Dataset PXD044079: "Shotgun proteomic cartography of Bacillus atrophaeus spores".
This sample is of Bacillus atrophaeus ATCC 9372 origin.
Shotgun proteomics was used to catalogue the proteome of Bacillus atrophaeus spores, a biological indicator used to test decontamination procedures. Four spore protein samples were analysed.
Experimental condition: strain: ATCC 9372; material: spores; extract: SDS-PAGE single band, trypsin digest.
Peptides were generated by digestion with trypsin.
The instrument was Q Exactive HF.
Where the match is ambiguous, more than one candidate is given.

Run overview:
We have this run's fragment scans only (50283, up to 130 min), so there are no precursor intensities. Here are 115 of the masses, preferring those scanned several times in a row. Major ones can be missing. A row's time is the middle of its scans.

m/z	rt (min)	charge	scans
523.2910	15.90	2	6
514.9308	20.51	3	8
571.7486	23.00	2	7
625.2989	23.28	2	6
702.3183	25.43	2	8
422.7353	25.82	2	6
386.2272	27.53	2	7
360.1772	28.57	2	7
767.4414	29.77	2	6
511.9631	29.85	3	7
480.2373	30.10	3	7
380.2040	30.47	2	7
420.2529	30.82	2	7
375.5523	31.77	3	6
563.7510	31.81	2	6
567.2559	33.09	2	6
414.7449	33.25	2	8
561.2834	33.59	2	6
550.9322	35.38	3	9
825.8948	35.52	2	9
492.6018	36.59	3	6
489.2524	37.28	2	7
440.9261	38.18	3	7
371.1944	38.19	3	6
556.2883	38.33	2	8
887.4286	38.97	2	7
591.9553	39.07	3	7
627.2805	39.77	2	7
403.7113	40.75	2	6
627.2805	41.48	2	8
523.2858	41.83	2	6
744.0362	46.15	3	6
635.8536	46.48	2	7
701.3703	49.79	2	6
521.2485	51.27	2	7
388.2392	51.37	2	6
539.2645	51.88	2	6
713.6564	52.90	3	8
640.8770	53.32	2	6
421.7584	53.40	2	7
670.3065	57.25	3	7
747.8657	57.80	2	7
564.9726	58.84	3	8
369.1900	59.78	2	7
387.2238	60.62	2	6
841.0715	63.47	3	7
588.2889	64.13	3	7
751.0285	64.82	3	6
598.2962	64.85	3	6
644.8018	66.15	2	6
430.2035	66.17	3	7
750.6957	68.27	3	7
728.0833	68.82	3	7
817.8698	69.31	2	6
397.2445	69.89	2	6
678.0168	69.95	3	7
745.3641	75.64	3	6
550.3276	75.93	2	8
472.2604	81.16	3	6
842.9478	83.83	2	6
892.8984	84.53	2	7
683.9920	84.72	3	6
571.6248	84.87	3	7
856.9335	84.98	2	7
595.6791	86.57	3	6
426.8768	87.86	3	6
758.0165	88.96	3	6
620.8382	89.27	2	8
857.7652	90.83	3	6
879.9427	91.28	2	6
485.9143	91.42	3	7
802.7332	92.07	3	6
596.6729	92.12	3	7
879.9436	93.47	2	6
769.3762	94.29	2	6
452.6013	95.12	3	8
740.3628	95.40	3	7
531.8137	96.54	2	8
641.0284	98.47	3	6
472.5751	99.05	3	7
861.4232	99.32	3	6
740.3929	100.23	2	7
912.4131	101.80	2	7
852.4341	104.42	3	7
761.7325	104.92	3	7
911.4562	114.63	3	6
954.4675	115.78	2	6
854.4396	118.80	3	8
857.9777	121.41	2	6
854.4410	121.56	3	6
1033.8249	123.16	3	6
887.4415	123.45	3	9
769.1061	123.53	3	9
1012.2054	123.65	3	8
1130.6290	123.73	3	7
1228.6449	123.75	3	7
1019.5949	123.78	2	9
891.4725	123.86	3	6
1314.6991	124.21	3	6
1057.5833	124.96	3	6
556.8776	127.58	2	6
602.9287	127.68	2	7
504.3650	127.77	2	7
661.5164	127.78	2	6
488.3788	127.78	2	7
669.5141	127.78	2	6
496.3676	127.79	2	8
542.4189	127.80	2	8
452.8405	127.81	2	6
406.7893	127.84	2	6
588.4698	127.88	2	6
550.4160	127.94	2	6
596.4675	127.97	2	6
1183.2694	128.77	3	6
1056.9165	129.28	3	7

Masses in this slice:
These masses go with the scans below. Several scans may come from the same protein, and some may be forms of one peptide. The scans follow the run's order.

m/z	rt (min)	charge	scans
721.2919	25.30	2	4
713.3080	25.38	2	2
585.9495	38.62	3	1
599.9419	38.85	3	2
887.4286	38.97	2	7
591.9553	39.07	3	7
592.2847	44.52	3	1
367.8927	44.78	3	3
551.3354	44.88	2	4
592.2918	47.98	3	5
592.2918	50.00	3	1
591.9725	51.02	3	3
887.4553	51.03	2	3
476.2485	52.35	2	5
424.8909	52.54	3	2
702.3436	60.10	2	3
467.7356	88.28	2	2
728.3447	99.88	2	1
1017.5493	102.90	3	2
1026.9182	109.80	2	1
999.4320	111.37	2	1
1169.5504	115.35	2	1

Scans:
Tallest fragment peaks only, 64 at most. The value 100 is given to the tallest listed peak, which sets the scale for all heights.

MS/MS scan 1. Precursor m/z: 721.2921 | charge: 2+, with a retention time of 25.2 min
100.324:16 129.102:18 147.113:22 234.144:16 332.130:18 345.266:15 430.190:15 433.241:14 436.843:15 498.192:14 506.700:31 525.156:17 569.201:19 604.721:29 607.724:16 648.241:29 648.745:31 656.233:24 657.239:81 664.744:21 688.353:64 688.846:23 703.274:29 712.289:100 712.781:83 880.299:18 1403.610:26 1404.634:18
Possible sequences: none found

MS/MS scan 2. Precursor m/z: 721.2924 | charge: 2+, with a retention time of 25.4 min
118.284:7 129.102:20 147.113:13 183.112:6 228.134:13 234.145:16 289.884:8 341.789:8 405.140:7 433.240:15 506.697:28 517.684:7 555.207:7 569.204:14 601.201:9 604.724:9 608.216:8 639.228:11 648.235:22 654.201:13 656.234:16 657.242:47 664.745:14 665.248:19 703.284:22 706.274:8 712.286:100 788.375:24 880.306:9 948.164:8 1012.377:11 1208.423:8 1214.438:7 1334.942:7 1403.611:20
Possible sequences: {"INSDGEPEEGAASK with a calcium ion in place of two protons (+37.947 Da); the site is not settled": "90%"}
From: Oligopeptide ABC transporter (Binding lipoprotein) (BATR1942_03350, A0ABM5LUU7)
What each peak is: 129.102 [y1-H2O], 147.113 [y1], 228.134 [b2], 234.145 [y2], 433.240 [y5], 506.697 [y10²⁺], 555.207 [y11-H2O²⁺], 654.201 [b6], 656.234 [y13-NH3²⁺], 664.745 [y13²⁺], 665.248 [y13²⁺+i], 712.286 [precursor-H2O²⁺], 788.375 [y8], 880.306 [b8], 1012.377 [y10], 1208.423 [b12], 1214.438 [y12]

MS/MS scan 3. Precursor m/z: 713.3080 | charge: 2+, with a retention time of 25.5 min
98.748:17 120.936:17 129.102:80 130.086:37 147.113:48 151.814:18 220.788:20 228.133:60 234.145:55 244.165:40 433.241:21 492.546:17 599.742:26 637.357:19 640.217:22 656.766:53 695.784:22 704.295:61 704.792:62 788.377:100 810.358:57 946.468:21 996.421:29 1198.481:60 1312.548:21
Against scan 2, this peptide measures about 15.97 Da lighter. Recurring here: scan 2's b2, y1, y2, y5 and y8. Shifted by that mass, divided by the ion's charge: that scan's y10 to 996.421, y12 to 1198.481, y13²⁺ to 656.766.
Possible sequences: {"INSDGEPEEGAASK, carrying a sodium ion in place of a proton (+21.982 Da) at an undetermined site": "90%"}
From: Oligopeptide ABC transporter (Binding lipoprotein) (BATR1942_03350, A0ABM5LUU7)
What each peak is: 129.102 [y1-H2O], 130.086 [y1-NH3], 147.113 [y1], 228.133 [b2], 234.145 [y2], 433.241 [y5], 599.742 [y12²⁺], 656.766 [y13²⁺], 704.792 [precursor-NH3²⁺], 788.377 [y8], 996.421 [y10], 1198.481 [y12]

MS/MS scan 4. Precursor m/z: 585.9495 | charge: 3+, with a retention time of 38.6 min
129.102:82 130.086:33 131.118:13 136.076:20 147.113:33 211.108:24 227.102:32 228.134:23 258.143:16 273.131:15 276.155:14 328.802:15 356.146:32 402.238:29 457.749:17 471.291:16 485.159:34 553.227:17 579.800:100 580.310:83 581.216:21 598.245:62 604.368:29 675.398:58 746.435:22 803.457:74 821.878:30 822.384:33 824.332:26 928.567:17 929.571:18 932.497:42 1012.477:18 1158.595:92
Possible sequences: {"INSD[Dehydrated]GEPEEGAASKIEK": "35%", "INSDGE[Dehydrated]PEEGAASKIEK": "30%", "INS[Dehydrated]DGEPEEGAASKIEK": "20%"}
The peaks do not settle the modification site.
From: Oligopeptide ABC transporter (Binding lipoprotein) (BATR1942_03350, A0ABM5LUU7)
What each peak is for the first candidate: 129.102 [y1-H2O], 130.086 [y1-NH3], 147.113 [y1], 211.108 [b2-NH3], 227.102 [int. EP], 228.134 [b2], 258.143 [y2-H2O], 276.155 [y2], 356.146 [int. EPE], 402.238 [y8²⁺], 457.749 [y9-H2O²⁺], 579.800 [y11²⁺], 581.216 [b6-NH3], 598.245 [b6], 604.368 [y5], 675.398 [y6], 746.435 [y7], 803.457 [y8], 821.878 [y16²⁺], 822.384 [y16²⁺+i], 824.332 [b8], 932.497 [y9], 1158.595 [y11]

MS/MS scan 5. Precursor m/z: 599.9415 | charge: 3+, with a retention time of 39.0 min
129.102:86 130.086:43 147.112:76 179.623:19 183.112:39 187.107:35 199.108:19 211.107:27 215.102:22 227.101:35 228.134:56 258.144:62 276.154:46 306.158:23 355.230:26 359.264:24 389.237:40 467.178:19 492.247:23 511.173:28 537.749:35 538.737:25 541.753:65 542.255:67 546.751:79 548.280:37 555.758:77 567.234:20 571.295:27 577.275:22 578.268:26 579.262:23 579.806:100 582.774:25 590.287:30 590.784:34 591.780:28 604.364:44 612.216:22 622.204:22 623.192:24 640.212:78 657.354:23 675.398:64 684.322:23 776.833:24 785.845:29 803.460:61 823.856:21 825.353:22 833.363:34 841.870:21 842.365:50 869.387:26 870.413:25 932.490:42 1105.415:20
Relative to scan 3, the neutral mass is about 372.20 Da heavier. Recurring here: that scan's b2 and y1. Moved by the same mass, divided by the ion's charge: scan 3's y12²⁺ to 785.845 (y15²⁺ here).
Possible sequences: {"INSDGEPEEGAASKIEK and an aluminium ion in place of three protons (+23.958 Da), position not fixed by the fragments": "90%"}
From: Oligopeptide ABC transporter (Binding lipoprotein) (BATR1942_03350, A0ABM5LUU7)
What each peak is: 129.102 [y1-H2O], 130.086 [y1-NH3], 147.112 [y1], 199.108 [int. EP-CO], 211.107 [b2-NH3], 227.101 [int. EP], 228.134 [b2], 258.144 [y2-H2O], 276.154 [y2], 389.237 [y3], 511.173 [b5], 571.295 [y11-NH3²⁺], 579.806 [y11²⁺], 604.364 [y5], 612.216 [a6], 622.204 [b6-H2O], 623.192 [b6-NH3], 640.212 [b6], 675.398 [y6], 776.833 [y15-H2O²⁺], 785.845 [y15²⁺], 803.460 [y8], 932.490 [y9]

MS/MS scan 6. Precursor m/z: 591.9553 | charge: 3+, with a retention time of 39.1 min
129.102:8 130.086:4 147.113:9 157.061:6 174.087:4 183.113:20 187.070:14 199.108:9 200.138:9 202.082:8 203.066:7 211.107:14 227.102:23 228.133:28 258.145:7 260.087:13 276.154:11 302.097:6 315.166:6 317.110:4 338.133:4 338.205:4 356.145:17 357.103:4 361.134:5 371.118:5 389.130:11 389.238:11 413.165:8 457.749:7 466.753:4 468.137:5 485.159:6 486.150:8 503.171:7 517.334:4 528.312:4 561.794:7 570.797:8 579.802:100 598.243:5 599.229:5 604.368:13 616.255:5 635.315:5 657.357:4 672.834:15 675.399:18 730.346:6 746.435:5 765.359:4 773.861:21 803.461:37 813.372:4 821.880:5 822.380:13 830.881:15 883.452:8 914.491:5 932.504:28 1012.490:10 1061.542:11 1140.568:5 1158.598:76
Compared with scan 5, the neutral mass is about 23.96 Da lighter. Recurring here: scan 5's y1, y2, y3, y5, y6, y8, y9 and y11²⁺. Shifted by that mass, divided by the ion's charge: scan 5's b6 to 616.255, y15²⁺ to 773.861.
Possible sequences: {"INSDGEPEEGAASKIEK": "99%"}
From: Oligopeptide ABC transporter (Binding lipoprotein) (BATR1942_03350, A0ABM5LUU7)
What each peak is: 129.102 [y1-H2O], 130.086 [y1-NH3], 147.113 [y1], 174.087 [int. NS-CO], 187.070 [int. GE], 199.108 [int. EP-CO], 200.138 [a2], 202.082 [int. NS], 203.066 [int. SD], 211.107 [b2-NH3], 227.102 [int. EP], 228.133 [b2], 258.145 [y2-H2O], 260.087 [int. SDG], 276.154 [y2], 302.097 [int. DGE], 315.166 [b3], 317.110 [int. NSD], 338.133 [int. EPE-H2O], 338.205 [y6²⁺], 356.145 [int. EPE], 389.130 [int. SDGE], 389.238 [y3], 413.165 [b4-NH3], 457.749 [y9-H2O²⁺], 466.753 [y9²⁺], 517.334 [y4], 570.797 [y11-H2O²⁺], 579.802 [y11²⁺], 598.243 [b6-H2O], 599.229 [b6-NH3], 604.368 [y5], 616.255 [b6], 635.315 [y12-H2O²⁺], 672.834 [y13²⁺], 675.399 [y6], 730.346 [y14²⁺], 746.435 [y7], 765.359 [y15-NH3²⁺], 773.861 [y15²⁺], 803.461 [y8], 821.880 [y16-H2O²⁺], 822.380 [y16-NH3²⁺], 830.881 [y16²⁺], 914.491 [y9-H2O], 932.504 [y9], 1061.542 [y10], 1158.598 [y11]

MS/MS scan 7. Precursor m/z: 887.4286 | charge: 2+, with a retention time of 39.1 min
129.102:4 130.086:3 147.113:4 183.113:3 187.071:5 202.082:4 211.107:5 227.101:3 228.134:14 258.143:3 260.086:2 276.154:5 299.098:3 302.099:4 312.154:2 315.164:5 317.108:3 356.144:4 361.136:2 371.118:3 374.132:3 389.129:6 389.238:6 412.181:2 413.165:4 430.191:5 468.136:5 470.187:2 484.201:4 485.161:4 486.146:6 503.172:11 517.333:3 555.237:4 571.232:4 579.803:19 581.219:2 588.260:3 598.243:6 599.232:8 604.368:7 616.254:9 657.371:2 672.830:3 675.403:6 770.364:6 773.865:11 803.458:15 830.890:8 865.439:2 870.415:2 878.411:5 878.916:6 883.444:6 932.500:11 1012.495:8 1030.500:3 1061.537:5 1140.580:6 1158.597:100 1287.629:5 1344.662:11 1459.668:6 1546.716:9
The same neutral mass as scan 6, at another charge and at about the same time. Shared peaks include that scan's y8, y9, y10, y11, y11²⁺, y13²⁺, y15²⁺ and y16²⁺.
Possible sequences: {"INSDGEPEEGAASKIEK": "99%"}
From: Oligopeptide ABC transporter (Binding lipoprotein) (BATR1942_03350, A0ABM5LUU7)
What each peak is: 129.102 [y1-H2O], 130.086 [y1-NH3], 147.113 [y1], 187.071 [int. GE], 202.082 [int. NS], 211.107 [b2-NH3], 227.101 [int. EP], 228.134 [b2], 258.143 [y2-H2O], 260.086 [int. SDG], 276.154 [y2], 299.098 [int. NSD-H2O], 302.099 [int. DGE], 315.164 [b3], 317.108 [int. NSD], 356.144 [int. EPE], 374.132 [int. NSDG], 389.129 [int. SDGE], 389.238 [y3], 412.181 [b4-H2O], 413.165 [b4-NH3], 430.191 [b4], 470.187 [b5-NH3], 484.201 [int. PEEGA], 517.333 [y4], 555.237 [int. PEEGAA], 579.803 [y11²⁺], 588.260 [a6], 598.243 [b6-H2O], 599.232 [b6-NH3], 604.368 [y5], 616.254 [b6], 672.830 [y13²⁺], 675.403 [y6], 773.865 [y15²⁺], 803.458 [y8], 830.890 [y16²⁺], 878.411 [precursor-H2O²⁺], 878.916 [precursor-NH3²⁺], 932.500 [y9], 1061.537 [y10], 1140.580 [y11-H2O], 1158.597 [y11], 1287.629 [y12], 1344.662 [y13], 1459.668 [y14], 1546.716 [y15]

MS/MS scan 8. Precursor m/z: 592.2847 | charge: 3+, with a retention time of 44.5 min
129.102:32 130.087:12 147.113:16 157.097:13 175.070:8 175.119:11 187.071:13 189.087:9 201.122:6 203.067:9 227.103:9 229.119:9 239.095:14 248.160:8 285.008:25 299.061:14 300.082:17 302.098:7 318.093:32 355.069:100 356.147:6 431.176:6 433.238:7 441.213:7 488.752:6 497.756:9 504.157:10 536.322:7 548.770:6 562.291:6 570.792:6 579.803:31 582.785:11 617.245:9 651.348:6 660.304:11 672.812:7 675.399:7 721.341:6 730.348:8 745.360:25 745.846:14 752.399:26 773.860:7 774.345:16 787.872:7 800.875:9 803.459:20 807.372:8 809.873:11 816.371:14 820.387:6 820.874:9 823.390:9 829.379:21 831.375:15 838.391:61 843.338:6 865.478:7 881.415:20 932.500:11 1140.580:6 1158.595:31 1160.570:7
Against scan 6, this peptide measures about 0.99 Da heavier. Recurring here: scan 6's y1, y6, y8, y9, y11, y11²⁺, y14²⁺ and y15²⁺. Moved by the same mass, divided by the ion's charge: that scan's b2 to 229.119, b6 to 617.245, y16²⁺ to 831.375.
Possible sequences: {"IN[Deamidated]SDGEPEEGAASKIEK": "99%"}
From: Oligopeptide ABC transporter (Binding lipoprotein) (BATR1942_03350, A0ABM5LUU7)
What each peak is: 129.102 [y1-H2O], 130.087 [y1-NH3], 147.113 [y1], 201.122 [a2], 229.119 [b2], 300.082 [int. N[Deamidated]SD-H2O], 302.098 [int. DGE], 318.093 [int. N[Deamidated]SD], 356.147 [int. EPE], 431.176 [b4], 570.792 [y11-H2O²⁺], 579.803 [y11²⁺], 617.245 [b6], 675.399 [y6], 721.341 [y14-H2O²⁺], 730.348 [y14²⁺], 773.860 [y15²⁺], 803.459 [y8], 831.375 [y16²⁺], 843.338 [b8], 932.500 [y9], 1140.580 [y11-H2O], 1158.595 [y11]

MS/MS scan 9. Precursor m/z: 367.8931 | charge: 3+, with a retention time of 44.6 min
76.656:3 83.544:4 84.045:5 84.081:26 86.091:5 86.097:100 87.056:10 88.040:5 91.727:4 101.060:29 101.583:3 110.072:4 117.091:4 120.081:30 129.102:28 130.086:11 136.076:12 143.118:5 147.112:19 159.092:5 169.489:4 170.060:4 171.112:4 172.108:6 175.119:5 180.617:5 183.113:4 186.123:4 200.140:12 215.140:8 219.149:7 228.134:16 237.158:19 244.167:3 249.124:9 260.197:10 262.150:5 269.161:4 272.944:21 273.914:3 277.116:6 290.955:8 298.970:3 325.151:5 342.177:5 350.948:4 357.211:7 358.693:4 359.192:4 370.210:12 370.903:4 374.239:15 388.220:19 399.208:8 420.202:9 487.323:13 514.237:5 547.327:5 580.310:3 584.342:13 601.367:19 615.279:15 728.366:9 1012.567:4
Possible sequences: {"GKTTLNINIK": "99%"}
From: Oligopeptide ABC transporter (Binding lipoprotein) (BATR1942_03350, A0ABM5LUU7)
What each peak is: 84.081 [immonium K-NH3], 86.097 [immonium L/I], 87.056 [immonium N], 129.102 [y1-H2O], 130.086 [y1-NH3], 147.112 [y1], 186.123 [b2], 244.167 [y4²⁺], 260.197 [y2], 269.161 [b3-H2O], 342.177 [int. NIN], 357.211 [y3-NH3], 370.210 [b4-H2O], 374.239 [y3], 388.220 [b4], 487.323 [y4], 584.342 [y5-NH3], 601.367 [y5]

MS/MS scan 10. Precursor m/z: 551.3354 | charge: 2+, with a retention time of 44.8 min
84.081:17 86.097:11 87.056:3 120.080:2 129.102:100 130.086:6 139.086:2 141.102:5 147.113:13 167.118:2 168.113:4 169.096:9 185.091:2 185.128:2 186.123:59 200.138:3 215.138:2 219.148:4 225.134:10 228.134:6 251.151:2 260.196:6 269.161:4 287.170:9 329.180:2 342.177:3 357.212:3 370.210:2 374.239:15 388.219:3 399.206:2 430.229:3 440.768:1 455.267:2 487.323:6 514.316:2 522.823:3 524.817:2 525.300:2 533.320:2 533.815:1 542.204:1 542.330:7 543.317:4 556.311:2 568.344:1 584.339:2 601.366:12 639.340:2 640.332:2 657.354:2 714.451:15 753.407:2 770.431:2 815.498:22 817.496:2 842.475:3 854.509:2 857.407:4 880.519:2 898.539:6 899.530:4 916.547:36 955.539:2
The same neutral mass as scan 9, at another charge and at about the same time. Shared peaks include scan 9's b2, b4, y1, y2, y3, y4 and y5.
Possible sequences: {"GKTTLNINIK": "99%"}
From: Oligopeptide ABC transporter (Binding lipoprotein) (BATR1942_03350, A0ABM5LUU7)
What each peak is: 84.081 [immonium K-NH3], 86.097 [immonium L/I], 87.056 [immonium N], 129.102 [y1-H2O], 130.086 [y1-NH3], 147.113 [y1], 168.113 [b2-H2O], 169.096 [b2-NH3], 186.123 [b2], 200.138 [int. LN-CO], 215.138 [int. TL], 228.134 [int. LN], 260.196 [y2], 269.161 [b3-H2O], 287.170 [b3], 329.180 [int. TLN], 342.177 [int. NIN], 357.212 [y3-NH3], 370.210 [b4-H2O], 374.239 [y3], 388.219 [b4], 430.229 [int. TTLN], 487.323 [y4], 514.316 [y9-NH3²⁺], 522.823 [y9²⁺], 542.330 [precursor-H2O²⁺], 584.339 [y5-NH3], 601.366 [y5], 714.451 [y6], 815.498 [y7], 842.475 [b8], 898.539 [y8-H2O], 916.547 [y8]

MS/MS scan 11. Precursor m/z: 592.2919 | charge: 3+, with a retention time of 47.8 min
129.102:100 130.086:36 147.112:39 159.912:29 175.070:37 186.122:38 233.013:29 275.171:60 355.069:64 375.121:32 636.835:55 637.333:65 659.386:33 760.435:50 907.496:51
Possible sequences: {"SDDGKTYTFTIRDGAK": "90%"}
From: Oligopeptide ABC transporter (Binding lipoprotein) (BATR1942_03350, A0ABM5LUU7)
What each peak is: 129.102 [y1-H2O], 130.086 [y1-NH3], 147.112 [y1], 175.070 [a2], 275.171 [y3], 375.121 [b4], 636.835 [y11²⁺], 637.333 [y11²⁺+i], 659.386 [y6], 760.435 [y7], 907.496 [y8]

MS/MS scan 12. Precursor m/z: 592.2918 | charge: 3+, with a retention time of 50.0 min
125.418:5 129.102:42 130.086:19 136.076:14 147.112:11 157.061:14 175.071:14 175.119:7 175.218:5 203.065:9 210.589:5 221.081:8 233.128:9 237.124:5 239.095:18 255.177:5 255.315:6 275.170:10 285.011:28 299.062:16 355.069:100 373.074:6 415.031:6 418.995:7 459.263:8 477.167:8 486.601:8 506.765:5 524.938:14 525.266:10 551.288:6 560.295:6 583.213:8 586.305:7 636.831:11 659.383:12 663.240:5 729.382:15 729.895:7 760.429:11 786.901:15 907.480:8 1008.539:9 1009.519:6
The same precursor as scan 11, but 2 min later. Recurring here: scan 11's y1, y3, y6, y7 and y11²⁺.
Possible sequences: {"SDDGKTYTFTIRDGAK": "99%"}
From: Oligopeptide ABC transporter (Binding lipoprotein) (BATR1942_03350, A0ABM5LUU7)
What each peak is: 129.102 [y1-H2O], 130.086 [y1-NH3], 136.076 [immonium Y], 147.112 [y1], 175.071 [a2], 203.065 [b2], 275.170 [y3], 524.938 [y14³⁺], 586.305 [y10²⁺], 636.831 [y11²⁺], 659.383 [y6], 729.382 [y13²⁺], 760.429 [y7], 786.901 [y14²⁺], 1008.539 [y9]

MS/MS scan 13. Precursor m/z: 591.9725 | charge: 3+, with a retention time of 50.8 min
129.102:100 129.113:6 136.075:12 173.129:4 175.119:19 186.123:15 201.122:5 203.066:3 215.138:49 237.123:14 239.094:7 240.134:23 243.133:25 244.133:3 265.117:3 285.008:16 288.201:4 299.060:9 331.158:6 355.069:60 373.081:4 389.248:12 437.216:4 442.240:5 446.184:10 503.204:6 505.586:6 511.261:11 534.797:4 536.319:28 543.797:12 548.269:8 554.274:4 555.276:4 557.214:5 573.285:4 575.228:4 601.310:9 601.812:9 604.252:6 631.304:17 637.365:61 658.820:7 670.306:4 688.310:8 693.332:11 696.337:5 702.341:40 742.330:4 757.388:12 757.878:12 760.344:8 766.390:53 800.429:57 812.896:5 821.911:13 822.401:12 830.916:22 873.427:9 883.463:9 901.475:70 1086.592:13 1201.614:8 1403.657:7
Possible sequences: {"IEKSDDGKTYTFTIR": "99%"}
From: Oligopeptide ABC transporter (Binding lipoprotein) (BATR1942_03350, A0ABM5LUU7)
What each peak is: 129.113 [immonium R], 136.075 [immonium Y], 175.119 [y1], 186.123 [y3-H2O²⁺], 203.066 [int. SD], 215.138 [a2], 237.123 [int. TY-CO], 243.133 [b2], 265.117 [int. TY], 288.201 [y2], 331.158 [int. KSD], 389.248 [y3], 437.216 [b8²⁺], 442.240 [y7-H2O²⁺], 446.184 [int. KSDD], 511.261 [y13³⁺], 534.797 [y9-H2O²⁺], 536.319 [y4], 543.797 [y9²⁺], 554.274 [y14³⁺], 555.276 [b5-H2O], 573.285 [b5], 601.310 [y10²⁺], 601.812 [y10²⁺+i], 637.365 [y5], 658.820 [y11²⁺], 670.306 [b6-H2O], 688.310 [b6], 693.332 [b12²⁺], 702.341 [y12²⁺], 757.388 [y13-H2O²⁺], 757.878 [y13-NH3²⁺], 766.390 [y13²⁺], 800.429 [y6], 821.911 [y14-H2O²⁺], 822.401 [y14-NH3²⁺], 830.916 [y14²⁺], 873.427 [b8], 883.463 [y7-H2O], 901.475 [y7], 1086.592 [y9], 1201.614 [y10], 1403.657 [y12]

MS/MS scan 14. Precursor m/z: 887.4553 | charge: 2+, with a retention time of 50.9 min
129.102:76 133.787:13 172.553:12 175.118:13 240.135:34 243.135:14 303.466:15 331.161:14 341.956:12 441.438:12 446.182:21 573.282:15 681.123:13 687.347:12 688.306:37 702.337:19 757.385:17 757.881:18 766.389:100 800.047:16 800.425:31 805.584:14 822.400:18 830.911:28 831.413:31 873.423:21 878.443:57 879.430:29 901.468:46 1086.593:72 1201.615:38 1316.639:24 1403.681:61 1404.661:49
Same neutral mass as scan 13, in a different charge state and at about the same time. Recurring here: that scan's y6, y7, y9, y10, y12, y12²⁺, y13²⁺ and y14²⁺.
Possible sequences: {"IEKSDDGKTYTFTIR": "99%"}
From: Oligopeptide ABC transporter (Binding lipoprotein) (BATR1942_03350, A0ABM5LUU7)
What each peak is: 175.118 [y1], 243.135 [b2], 331.161 [int. KSD], 446.182 [int. KSDD], 573.282 [b5], 688.306 [b6], 702.337 [y12²⁺], 757.385 [y13-H2O²⁺], 757.881 [y13-NH3²⁺], 766.389 [y13²⁺], 800.425 [y6], 822.400 [y14-NH3²⁺], 830.911 [y14²⁺], 831.413 [y14²⁺+i], 873.423 [b8], 878.443 [precursor-H2O²⁺], 901.468 [y7], 1086.593 [y9], 1201.615 [y10], 1316.639 [y11], 1403.681 [y12]

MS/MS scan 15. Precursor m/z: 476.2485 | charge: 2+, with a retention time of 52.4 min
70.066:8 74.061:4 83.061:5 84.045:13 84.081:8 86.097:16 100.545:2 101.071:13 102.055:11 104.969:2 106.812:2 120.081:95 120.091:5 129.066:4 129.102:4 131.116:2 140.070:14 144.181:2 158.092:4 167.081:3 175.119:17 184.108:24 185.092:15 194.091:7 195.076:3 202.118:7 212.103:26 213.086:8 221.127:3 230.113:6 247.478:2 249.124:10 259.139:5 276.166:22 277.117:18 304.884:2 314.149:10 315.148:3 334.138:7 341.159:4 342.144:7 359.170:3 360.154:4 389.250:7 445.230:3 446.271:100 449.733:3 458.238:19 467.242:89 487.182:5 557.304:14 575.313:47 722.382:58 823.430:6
Possible sequences: {"QTFEGLTR": "99%"}
From: Oligopeptide ABC transporter (Binding lipoprotein) (BATR1942_03350, A0ABM5LUU7)
What each peak is: 74.061 [immonium T], 84.045 [immonium E-H2O], 86.097 [immonium L/I], 101.071 [a1], 102.055 [immonium E], 120.081 [immonium F], 158.092 [y1-NH3], 175.119 [y1], 202.118 [a2], 212.103 [b2-H2O], 213.086 [b2-NH3], 221.127 [int. TF-CO], 230.113 [b2], 249.124 [int. TF], 259.139 [y2-NH3], 276.166 [y2], 277.117 [int. FE], 334.138 [int. FEG], 359.170 [b3-H2O], 360.154 [b3-NH3], 389.250 [y3], 446.271 [y4], 467.242 [precursor-H2O²⁺], 557.304 [y5-H2O], 575.313 [y5], 722.382 [y6], 823.430 [y7]

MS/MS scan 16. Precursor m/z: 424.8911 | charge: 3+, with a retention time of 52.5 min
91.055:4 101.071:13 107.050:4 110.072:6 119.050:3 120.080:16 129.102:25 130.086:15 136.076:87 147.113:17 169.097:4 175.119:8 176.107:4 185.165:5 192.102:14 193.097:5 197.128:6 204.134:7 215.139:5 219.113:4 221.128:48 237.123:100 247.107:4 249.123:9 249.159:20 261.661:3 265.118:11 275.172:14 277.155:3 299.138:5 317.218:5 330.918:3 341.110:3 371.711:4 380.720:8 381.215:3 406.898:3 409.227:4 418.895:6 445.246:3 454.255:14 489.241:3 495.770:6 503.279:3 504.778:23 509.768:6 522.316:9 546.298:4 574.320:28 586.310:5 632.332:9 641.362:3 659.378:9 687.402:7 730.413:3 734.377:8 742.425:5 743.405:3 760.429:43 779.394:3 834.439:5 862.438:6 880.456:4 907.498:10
Against scan 12, the neutral mass is about 502.20 Da lighter. The peaks in common include that scan's y1, y3, y6, y7 and y10²⁺.
Possible sequences: {"TYTFTIRDGAK": "99%"}
From: Oligopeptide ABC transporter (Binding lipoprotein) (BATR1942_03350, A0ABM5LUU7)
What each peak is: 120.080 [immonium F], 129.102 [y1-H2O], 130.086 [y1-NH3], 136.076 [immonium Y], 147.113 [y1], 197.128 [int. TI-H2O], 215.139 [int. TI], 221.128 [int. TF-CO], 237.123 [a2], 247.107 [b2-H2O], 249.123 [int. TF], 265.118 [b2], 275.172 [y3], 371.711 [y7-H2O²⁺], 380.720 [y7²⁺], 418.895 [precursor-H2O³⁺], 445.246 [y8-H2O²⁺], 454.255 [y8²⁺], 495.770 [y9-H2O²⁺], 504.778 [y9²⁺], 546.298 [y5], 586.310 [y10²⁺], 641.362 [y6-H2O], 659.378 [y6], 742.425 [y7-H2O], 743.405 [y7-NH3], 760.429 [y7], 907.498 [y8]
Apparently also in the isolation window: YLAADLGK [z=2] - 204.134 [y2], 277.155 [b2], 317.218 [y3], 503.279 [y5], 574.320 [y6], 687.402 [y7]

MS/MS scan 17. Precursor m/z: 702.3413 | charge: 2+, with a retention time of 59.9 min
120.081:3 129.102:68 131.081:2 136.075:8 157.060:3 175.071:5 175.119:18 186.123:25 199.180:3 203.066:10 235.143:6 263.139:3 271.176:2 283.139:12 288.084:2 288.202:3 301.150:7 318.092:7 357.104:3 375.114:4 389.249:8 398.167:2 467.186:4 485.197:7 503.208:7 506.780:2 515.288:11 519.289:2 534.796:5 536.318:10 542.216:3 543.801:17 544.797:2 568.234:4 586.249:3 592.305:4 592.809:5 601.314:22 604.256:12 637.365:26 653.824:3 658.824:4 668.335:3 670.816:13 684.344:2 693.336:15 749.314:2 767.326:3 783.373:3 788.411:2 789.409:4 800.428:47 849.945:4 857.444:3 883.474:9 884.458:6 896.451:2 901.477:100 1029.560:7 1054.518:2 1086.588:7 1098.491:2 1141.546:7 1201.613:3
Against scan 13, the neutral mass is about 370.23 Da lighter. Recurring here: that scan's y5, y6, y7, y9, y9²⁺, y10, y10²⁺ and y11²⁺. Moved by the same mass: that scan's b8 to 503.208 (b5 here).
Possible sequences: {"SDDGKTYTFTIR": "99%"}
From: Oligopeptide ABC transporter (Binding lipoprotein) (BATR1942_03350, A0ABM5LUU7)
What each peak is: 120.081 [immonium F], 136.075 [immonium Y], 175.071 [a2], 175.119 [y1], 186.123 [int. GK], 203.066 [b2], 271.176 [y2-NH3], 288.084 [int. DDG], 288.202 [y2], 301.150 [int. DGK], 318.092 [b3], 357.104 [b4-H2O], 375.114 [b4], 389.249 [y3], 485.197 [b5-H2O], 503.208 [b5], 506.780 [y8-NH3²⁺], 515.288 [y8²⁺], 519.289 [y4-NH3], 534.796 [y9-H2O²⁺], 536.318 [y4], 543.801 [y9²⁺], 586.249 [b6-H2O], 592.305 [y10-H2O²⁺], 592.809 [y10-H2O²⁺+i], 601.314 [y10²⁺], 604.256 [b6], 637.365 [y5], 658.824 [y11²⁺], 693.336 [precursor-H2O²⁺], 749.314 [b7-H2O], 767.326 [b7], 800.428 [y6], 883.474 [y7-H2O], 884.458 [y7-NH3], 901.477 [y7], 1086.588 [y9], 1201.613 [y10]

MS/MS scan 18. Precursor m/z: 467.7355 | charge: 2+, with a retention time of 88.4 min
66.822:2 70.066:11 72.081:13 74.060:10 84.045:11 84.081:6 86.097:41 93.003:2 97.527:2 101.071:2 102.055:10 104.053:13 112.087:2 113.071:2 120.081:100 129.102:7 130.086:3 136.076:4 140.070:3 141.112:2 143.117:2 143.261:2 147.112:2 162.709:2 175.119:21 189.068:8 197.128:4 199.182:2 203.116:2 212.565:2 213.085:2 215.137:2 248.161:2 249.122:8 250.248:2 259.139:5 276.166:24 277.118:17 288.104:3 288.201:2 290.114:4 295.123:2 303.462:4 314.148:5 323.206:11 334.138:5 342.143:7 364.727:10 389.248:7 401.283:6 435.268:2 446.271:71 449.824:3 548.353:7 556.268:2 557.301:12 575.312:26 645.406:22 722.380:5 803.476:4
Against scan 15, this peptide measures about 17.03 Da lighter. Shared peaks include that scan's y1, y2, y3, y4, y5 and y6. Moved by the same mass: that scan's b2 to 213.085.
Possible sequences: {"[Gln->pyro-Glu]-QTFEGLTR": "99%"}
From: Oligopeptide ABC transporter (Binding lipoprotein) (BATR1942_03350, A0ABM5LUU7)
What each peak is: 74.060 [immonium T], 84.045 [a1], 86.097 [immonium L/I], 101.071 [immonium Q], 102.055 [immonium E], 112.087 [immonium R-NH3], 120.081 [immonium F], 175.119 [y1], 197.128 [int. LT-H2O], 213.085 [b2], 215.137 [int. LT], 249.122 [int. TF], 259.139 [y2-NH3], 276.166 [y2], 277.118 [int. FE], 334.138 [int. FEG], 342.143 [b3-H2O], 389.248 [y3], 446.271 [y4], 557.301 [y5-H2O], 575.312 [y5], 722.380 [y6]

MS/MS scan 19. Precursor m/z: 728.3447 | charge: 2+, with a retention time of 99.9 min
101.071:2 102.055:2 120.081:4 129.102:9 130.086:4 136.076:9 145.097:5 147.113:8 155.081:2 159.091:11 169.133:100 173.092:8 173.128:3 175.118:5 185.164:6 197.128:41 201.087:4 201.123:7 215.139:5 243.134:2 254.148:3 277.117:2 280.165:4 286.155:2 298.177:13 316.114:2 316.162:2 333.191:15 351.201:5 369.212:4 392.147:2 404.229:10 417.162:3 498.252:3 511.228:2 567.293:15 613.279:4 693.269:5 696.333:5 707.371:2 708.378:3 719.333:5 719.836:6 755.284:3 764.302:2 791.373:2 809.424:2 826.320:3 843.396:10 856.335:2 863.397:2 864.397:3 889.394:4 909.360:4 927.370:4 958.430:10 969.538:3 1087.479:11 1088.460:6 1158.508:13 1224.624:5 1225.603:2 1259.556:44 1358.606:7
Possible sequences: {"PVTAEDFEYAWK": "99%"}
From: Oligopeptide ABC transporter (Binding lipoprotein) (BATR1942_03350, A0ABM5LUU7)
What each peak is: 102.055 [immonium E], 120.081 [immonium F], 129.102 [y1-H2O], 130.086 [y1-NH3], 136.076 [immonium Y], 145.097 [int. TA-CO], 147.113 [y1], 155.081 [int. TA-H2O], 159.091 [immonium W], 169.133 [a2], 173.092 [int. TA], 173.128 [int. VT-CO], 197.128 [b2], 201.087 [int. AE], 201.123 [int. VT], 277.117 [int. FE], 280.165 [b3-H2O], 298.177 [b3], 316.114 [int. AED], 316.162 [y2-NH3], 333.191 [y2], 351.201 [b4-H2O], 369.212 [b4], 392.147 [int. EDF], 404.229 [y3], 417.162 [int. TAED], 498.252 [b5], 567.293 [y4], 613.279 [b6], 696.333 [y5], 719.333 [precursor-H2O²⁺], 719.836 [precursor-NH3²⁺], 843.396 [y6], 889.394 [b8], 958.430 [y7], 1087.479 [y8], 1158.508 [y9], 1259.556 [y10]

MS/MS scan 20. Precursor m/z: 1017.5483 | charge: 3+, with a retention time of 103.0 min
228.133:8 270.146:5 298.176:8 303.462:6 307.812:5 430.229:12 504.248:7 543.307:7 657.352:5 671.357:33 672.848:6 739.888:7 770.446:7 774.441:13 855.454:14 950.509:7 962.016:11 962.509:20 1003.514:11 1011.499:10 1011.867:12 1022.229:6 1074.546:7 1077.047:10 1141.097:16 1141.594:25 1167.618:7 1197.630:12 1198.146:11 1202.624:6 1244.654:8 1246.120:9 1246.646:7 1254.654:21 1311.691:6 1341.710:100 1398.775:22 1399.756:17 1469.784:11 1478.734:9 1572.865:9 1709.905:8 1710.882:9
Possible sequences: {"TTLNINIKTEPFSLHPGLANDSVSGGVIR": "90%"}
From: Oligopeptide ABC transporter (Binding lipoprotein) (BATR1942_03350, A0ABM5LUU7)
What each peak is: 228.133 [int. LN], 298.176 [b3-H2O], 430.229 [b4], 543.307 [b5], 657.352 [b6], 671.357 [y14²⁺], 739.888 [y15²⁺], 770.446 [b7], 774.441 [y8], 855.454 [b15²⁺], 962.016 [y19²⁺], 962.509 [y19²⁺+i], 1003.514 [y10], 1011.867 [precursor-NH3³⁺], 1074.546 [y11], 1077.047 [y21²⁺], 1141.097 [y22²⁺], 1141.594 [y22²⁺+i], 1197.630 [y23²⁺], 1244.654 [y13], 1254.654 [y24²⁺], 1341.710 [y14], 1572.865 [b14], 1709.905 [b15]

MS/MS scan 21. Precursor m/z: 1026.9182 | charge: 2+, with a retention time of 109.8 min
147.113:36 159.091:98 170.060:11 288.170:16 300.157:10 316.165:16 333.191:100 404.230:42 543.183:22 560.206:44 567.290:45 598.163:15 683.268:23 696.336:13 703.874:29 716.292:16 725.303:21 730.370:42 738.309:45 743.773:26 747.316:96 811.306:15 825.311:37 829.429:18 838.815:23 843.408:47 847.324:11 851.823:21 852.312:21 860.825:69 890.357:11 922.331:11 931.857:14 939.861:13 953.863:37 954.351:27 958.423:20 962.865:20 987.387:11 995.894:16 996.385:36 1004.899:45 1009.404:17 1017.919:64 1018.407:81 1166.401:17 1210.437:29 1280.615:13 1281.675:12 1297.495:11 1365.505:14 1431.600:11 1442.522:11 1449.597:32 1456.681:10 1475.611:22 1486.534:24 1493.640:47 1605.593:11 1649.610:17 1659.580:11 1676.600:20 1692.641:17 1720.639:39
Compared with scan 19, the neutral mass is about 597.15 Da heavier. Recurring here: scan 19's y1, y2, y3, y4, y5 and y6. Moved by the same mass: scan 19's b6 to 1210.437 (b11 here), b8 to 1486.534 (b13 here).
Possible sequences: {"WSNGDPVTAEDFEYAWK, carrying a calcium ion in place of two protons (+37.947 Da) at an undetermined site": "90%"}
From: Oligopeptide ABC transporter (Binding lipoprotein) (BATR1942_03350, A0ABM5LUU7)
What each peak is: 147.113 [y1], 159.091 [immonium W], 316.165 [y2-NH3], 333.191 [y2], 404.230 [y3], 543.183 [b5-NH3], 560.206 [b5], 567.290 [y4], 696.336 [y5], 738.309 [b7-H2O], 747.316 [y12²⁺], 843.408 [y6], 890.357 [y15²⁺], 996.385 [y7], 1017.919 [precursor-H2O²⁺], 1018.407 [precursor-NH3²⁺], 1210.437 [b11], 1297.495 [y10], 1475.611 [y12-H2O], 1486.534 [b13], 1493.640 [y12], 1649.610 [b14], 1692.641 [a15], 1720.639 [b15]

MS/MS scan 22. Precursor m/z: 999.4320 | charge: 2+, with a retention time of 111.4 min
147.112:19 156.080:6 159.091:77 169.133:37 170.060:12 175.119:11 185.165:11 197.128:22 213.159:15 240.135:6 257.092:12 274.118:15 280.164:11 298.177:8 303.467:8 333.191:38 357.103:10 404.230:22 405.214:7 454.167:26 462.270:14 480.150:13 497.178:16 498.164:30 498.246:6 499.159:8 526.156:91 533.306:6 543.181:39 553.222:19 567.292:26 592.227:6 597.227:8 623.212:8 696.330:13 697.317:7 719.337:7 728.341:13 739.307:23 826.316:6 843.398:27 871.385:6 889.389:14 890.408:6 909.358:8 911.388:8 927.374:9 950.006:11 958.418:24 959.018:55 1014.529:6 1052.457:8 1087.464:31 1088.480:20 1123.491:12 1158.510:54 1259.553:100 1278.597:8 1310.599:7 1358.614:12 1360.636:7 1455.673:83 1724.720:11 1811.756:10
Against scan 21, the neutral mass is about 54.97 Da lighter. The peaks in common include that scan's y1, y2, y3, y4, y5 and y6.
Possible sequences: {"WSN[Ammonia-loss]GDPVTAEDFEYAWK": "70%", "none of these": "30%"}
From: Oligopeptide ABC transporter (Binding lipoprotein) (BATR1942_03350, A0ABM5LUU7), if the peptide is right
What each peak is: 147.112 [y1], 159.091 [immonium W], 169.133 [int. PV-CO], 197.128 [int. PV], 274.118 [b2], 280.164 [int. PVT-H2O], 298.177 [int. PVT], 333.191 [y2], 357.103 [int. SN[Ammonia-loss]GD], 404.230 [y3], 526.156 [b5-NH3], 543.181 [b5], 567.292 [y4], 623.212 [b6-NH3], 696.330 [y5], 719.337 [y12-H2O²⁺], 728.341 [y12²⁺], 739.307 [b7], 843.398 [y6], 911.388 [b9], 958.418 [y7], 1087.464 [y8], 1158.510 [y9], 1259.553 [y10], 1358.614 [y11], 1455.673 [y12], 1724.720 [y15], 1811.756 [y16]

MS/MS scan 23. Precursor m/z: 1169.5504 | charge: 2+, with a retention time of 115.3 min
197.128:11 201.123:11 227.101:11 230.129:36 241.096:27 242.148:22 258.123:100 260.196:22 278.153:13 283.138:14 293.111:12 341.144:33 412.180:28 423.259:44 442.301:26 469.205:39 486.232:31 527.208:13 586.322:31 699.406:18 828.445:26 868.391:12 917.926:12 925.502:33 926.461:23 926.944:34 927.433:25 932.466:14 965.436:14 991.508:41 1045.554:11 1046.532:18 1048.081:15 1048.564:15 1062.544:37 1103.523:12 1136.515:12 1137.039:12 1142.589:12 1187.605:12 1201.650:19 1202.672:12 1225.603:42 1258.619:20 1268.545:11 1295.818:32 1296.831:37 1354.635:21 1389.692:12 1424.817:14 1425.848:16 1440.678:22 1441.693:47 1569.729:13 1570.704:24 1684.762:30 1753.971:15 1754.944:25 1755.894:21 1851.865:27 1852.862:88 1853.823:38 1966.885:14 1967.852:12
Possible sequences: {"WALDPANESQ[Deamidated]YAYELYYIK": "70%", "WALDPAN[Deamidated]ESQYAYELYYIK": "30%"}
The peaks do not settle the modification site.
From: Oligopeptide ABC transporter (Binding lipoprotein) (BATR1942_03350, A0ABM5LUU7)
What each peak is for the first candidate: 230.129 [a2], 258.123 [b2], 260.196 [y2], 283.138 [int. PAN], 293.111 [int. Q[Deamidated]Y], 412.180 [int. PANE], 423.259 [y3], 486.232 [b4], 527.208 [int. Q[Deamidated]YAY], 586.322 [y4], 699.406 [y5], 828.445 [y6], 917.926 [y15-H2O²⁺], 926.944 [y15²⁺], 991.508 [y7], 1062.544 [y8], 1225.603 [y9], 1354.635 [y10], 1441.693 [y11], 1570.704 [y12], 1684.762 [y13], 1852.862 [y15], 1967.852 [y16]

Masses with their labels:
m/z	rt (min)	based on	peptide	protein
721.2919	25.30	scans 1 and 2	INSDGEPEEGAASK with a calcium ion in place of two protons (+37.947 Da) (unlocalised)	Oligopeptide ABC transporter (Binding lipoprotein) (A0ABM5LUU7)
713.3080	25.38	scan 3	INSDGEPEEGAASK and a sodium ion in place of a proton (+21.982 Da), position not fixed by the fragments	Oligopeptide ABC transporter (Binding lipoprotein) (A0ABM5LUU7)
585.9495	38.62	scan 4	INSD[Dehydrated]GEPEEGAASKIEK (site uncertain)	Oligopeptide ABC transporter (Binding lipoprotein) (A0ABM5LUU7)
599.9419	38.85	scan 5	INSDGEPEEGAASKIEK with an aluminium ion in place of three protons (+23.958 Da) (unlocalised)	Oligopeptide ABC transporter (Binding lipoprotein) (A0ABM5LUU7)
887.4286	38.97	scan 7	INSDGEPEEGAASKIEK	Oligopeptide ABC transporter (Binding lipoprotein) (A0ABM5LUU7)
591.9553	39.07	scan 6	INSDGEPEEGAASKIEK	Oligopeptide ABC transporter (Binding lipoprotein) (A0ABM5LUU7)
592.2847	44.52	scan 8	IN[Deamidated]SDGEPEEGAASKIEK	Oligopeptide ABC transporter (Binding lipoprotein) (A0ABM5LUU7)
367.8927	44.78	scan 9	GKTTLNINIK	Oligopeptide ABC transporter (Binding lipoprotein) (A0ABM5LUU7)
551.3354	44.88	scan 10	GKTTLNINIK	Oligopeptide ABC transporter (Binding lipoprotein) (A0ABM5LUU7)
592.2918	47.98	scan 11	SDDGKTYTFTIRDGAK	Oligopeptide ABC transporter (Binding lipoprotein) (A0ABM5LUU7)
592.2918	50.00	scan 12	SDDGKTYTFTIRDGAK	Oligopeptide ABC transporter (Binding lipoprotein) (A0ABM5LUU7)
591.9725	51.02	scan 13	IEKSDDGKTYTFTIR	Oligopeptide ABC transporter (Binding lipoprotein) (A0ABM5LUU7)
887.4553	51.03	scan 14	IEKSDDGKTYTFTIR	Oligopeptide ABC transporter (Binding lipoprotein) (A0ABM5LUU7)
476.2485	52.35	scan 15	QTFEGLTR	Oligopeptide ABC transporter (Binding lipoprotein) (A0ABM5LUU7)
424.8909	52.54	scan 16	TYTFTIRDGAK	Oligopeptide ABC transporter (Binding lipoprotein) (A0ABM5LUU7)
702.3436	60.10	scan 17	SDDGKTYTFTIR	Oligopeptide ABC transporter (Binding lipoprotein) (A0ABM5LUU7)
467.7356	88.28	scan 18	[Gln->pyro-Glu]-QTFEGLTR	Oligopeptide ABC transporter (Binding lipoprotein) (A0ABM5LUU7)
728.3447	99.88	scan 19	PVTAEDFEYAWK	Oligopeptide ABC transporter (Binding lipoprotein) (A0ABM5LUU7)
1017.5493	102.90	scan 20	TTLNINIKTEPFSLHPGLANDSVSGGVIR	Oligopeptide ABC transporter (Binding lipoprotein) (A0ABM5LUU7)
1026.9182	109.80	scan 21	WSNGDPVTAEDFEYAWK, carrying a calcium ion in place of two protons (+37.947 Da) at an undetermined site	Oligopeptide ABC transporter (Binding lipoprotein) (A0ABM5LUU7)
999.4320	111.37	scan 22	WSN[Ammonia-loss]GDPVTAEDFEYAWK (uncertain)	Oligopeptide ABC transporter (Binding lipoprotein) (A0ABM5LUU7), if the peptide is right
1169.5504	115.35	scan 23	WALDPANESQ[Deamidated]YAYELYYIK (site uncertain)	Oligopeptide ABC transporter (Binding lipoprotein) (A0ABM5LUU7)

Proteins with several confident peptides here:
- Scans 2, 3, 4, 5, 6, 7, 8, 9, 10, 11, 12, 13, 14, 15, 16, 17, 18, 19, 20, 21 and 23: 12 peptides of Oligopeptide ABC transporter (Binding lipoprotein) (BATR1942_03350, A0ABM5LUU7). These scans cover residues 38-145 of its 545 residues. Scan 22 may belong here too.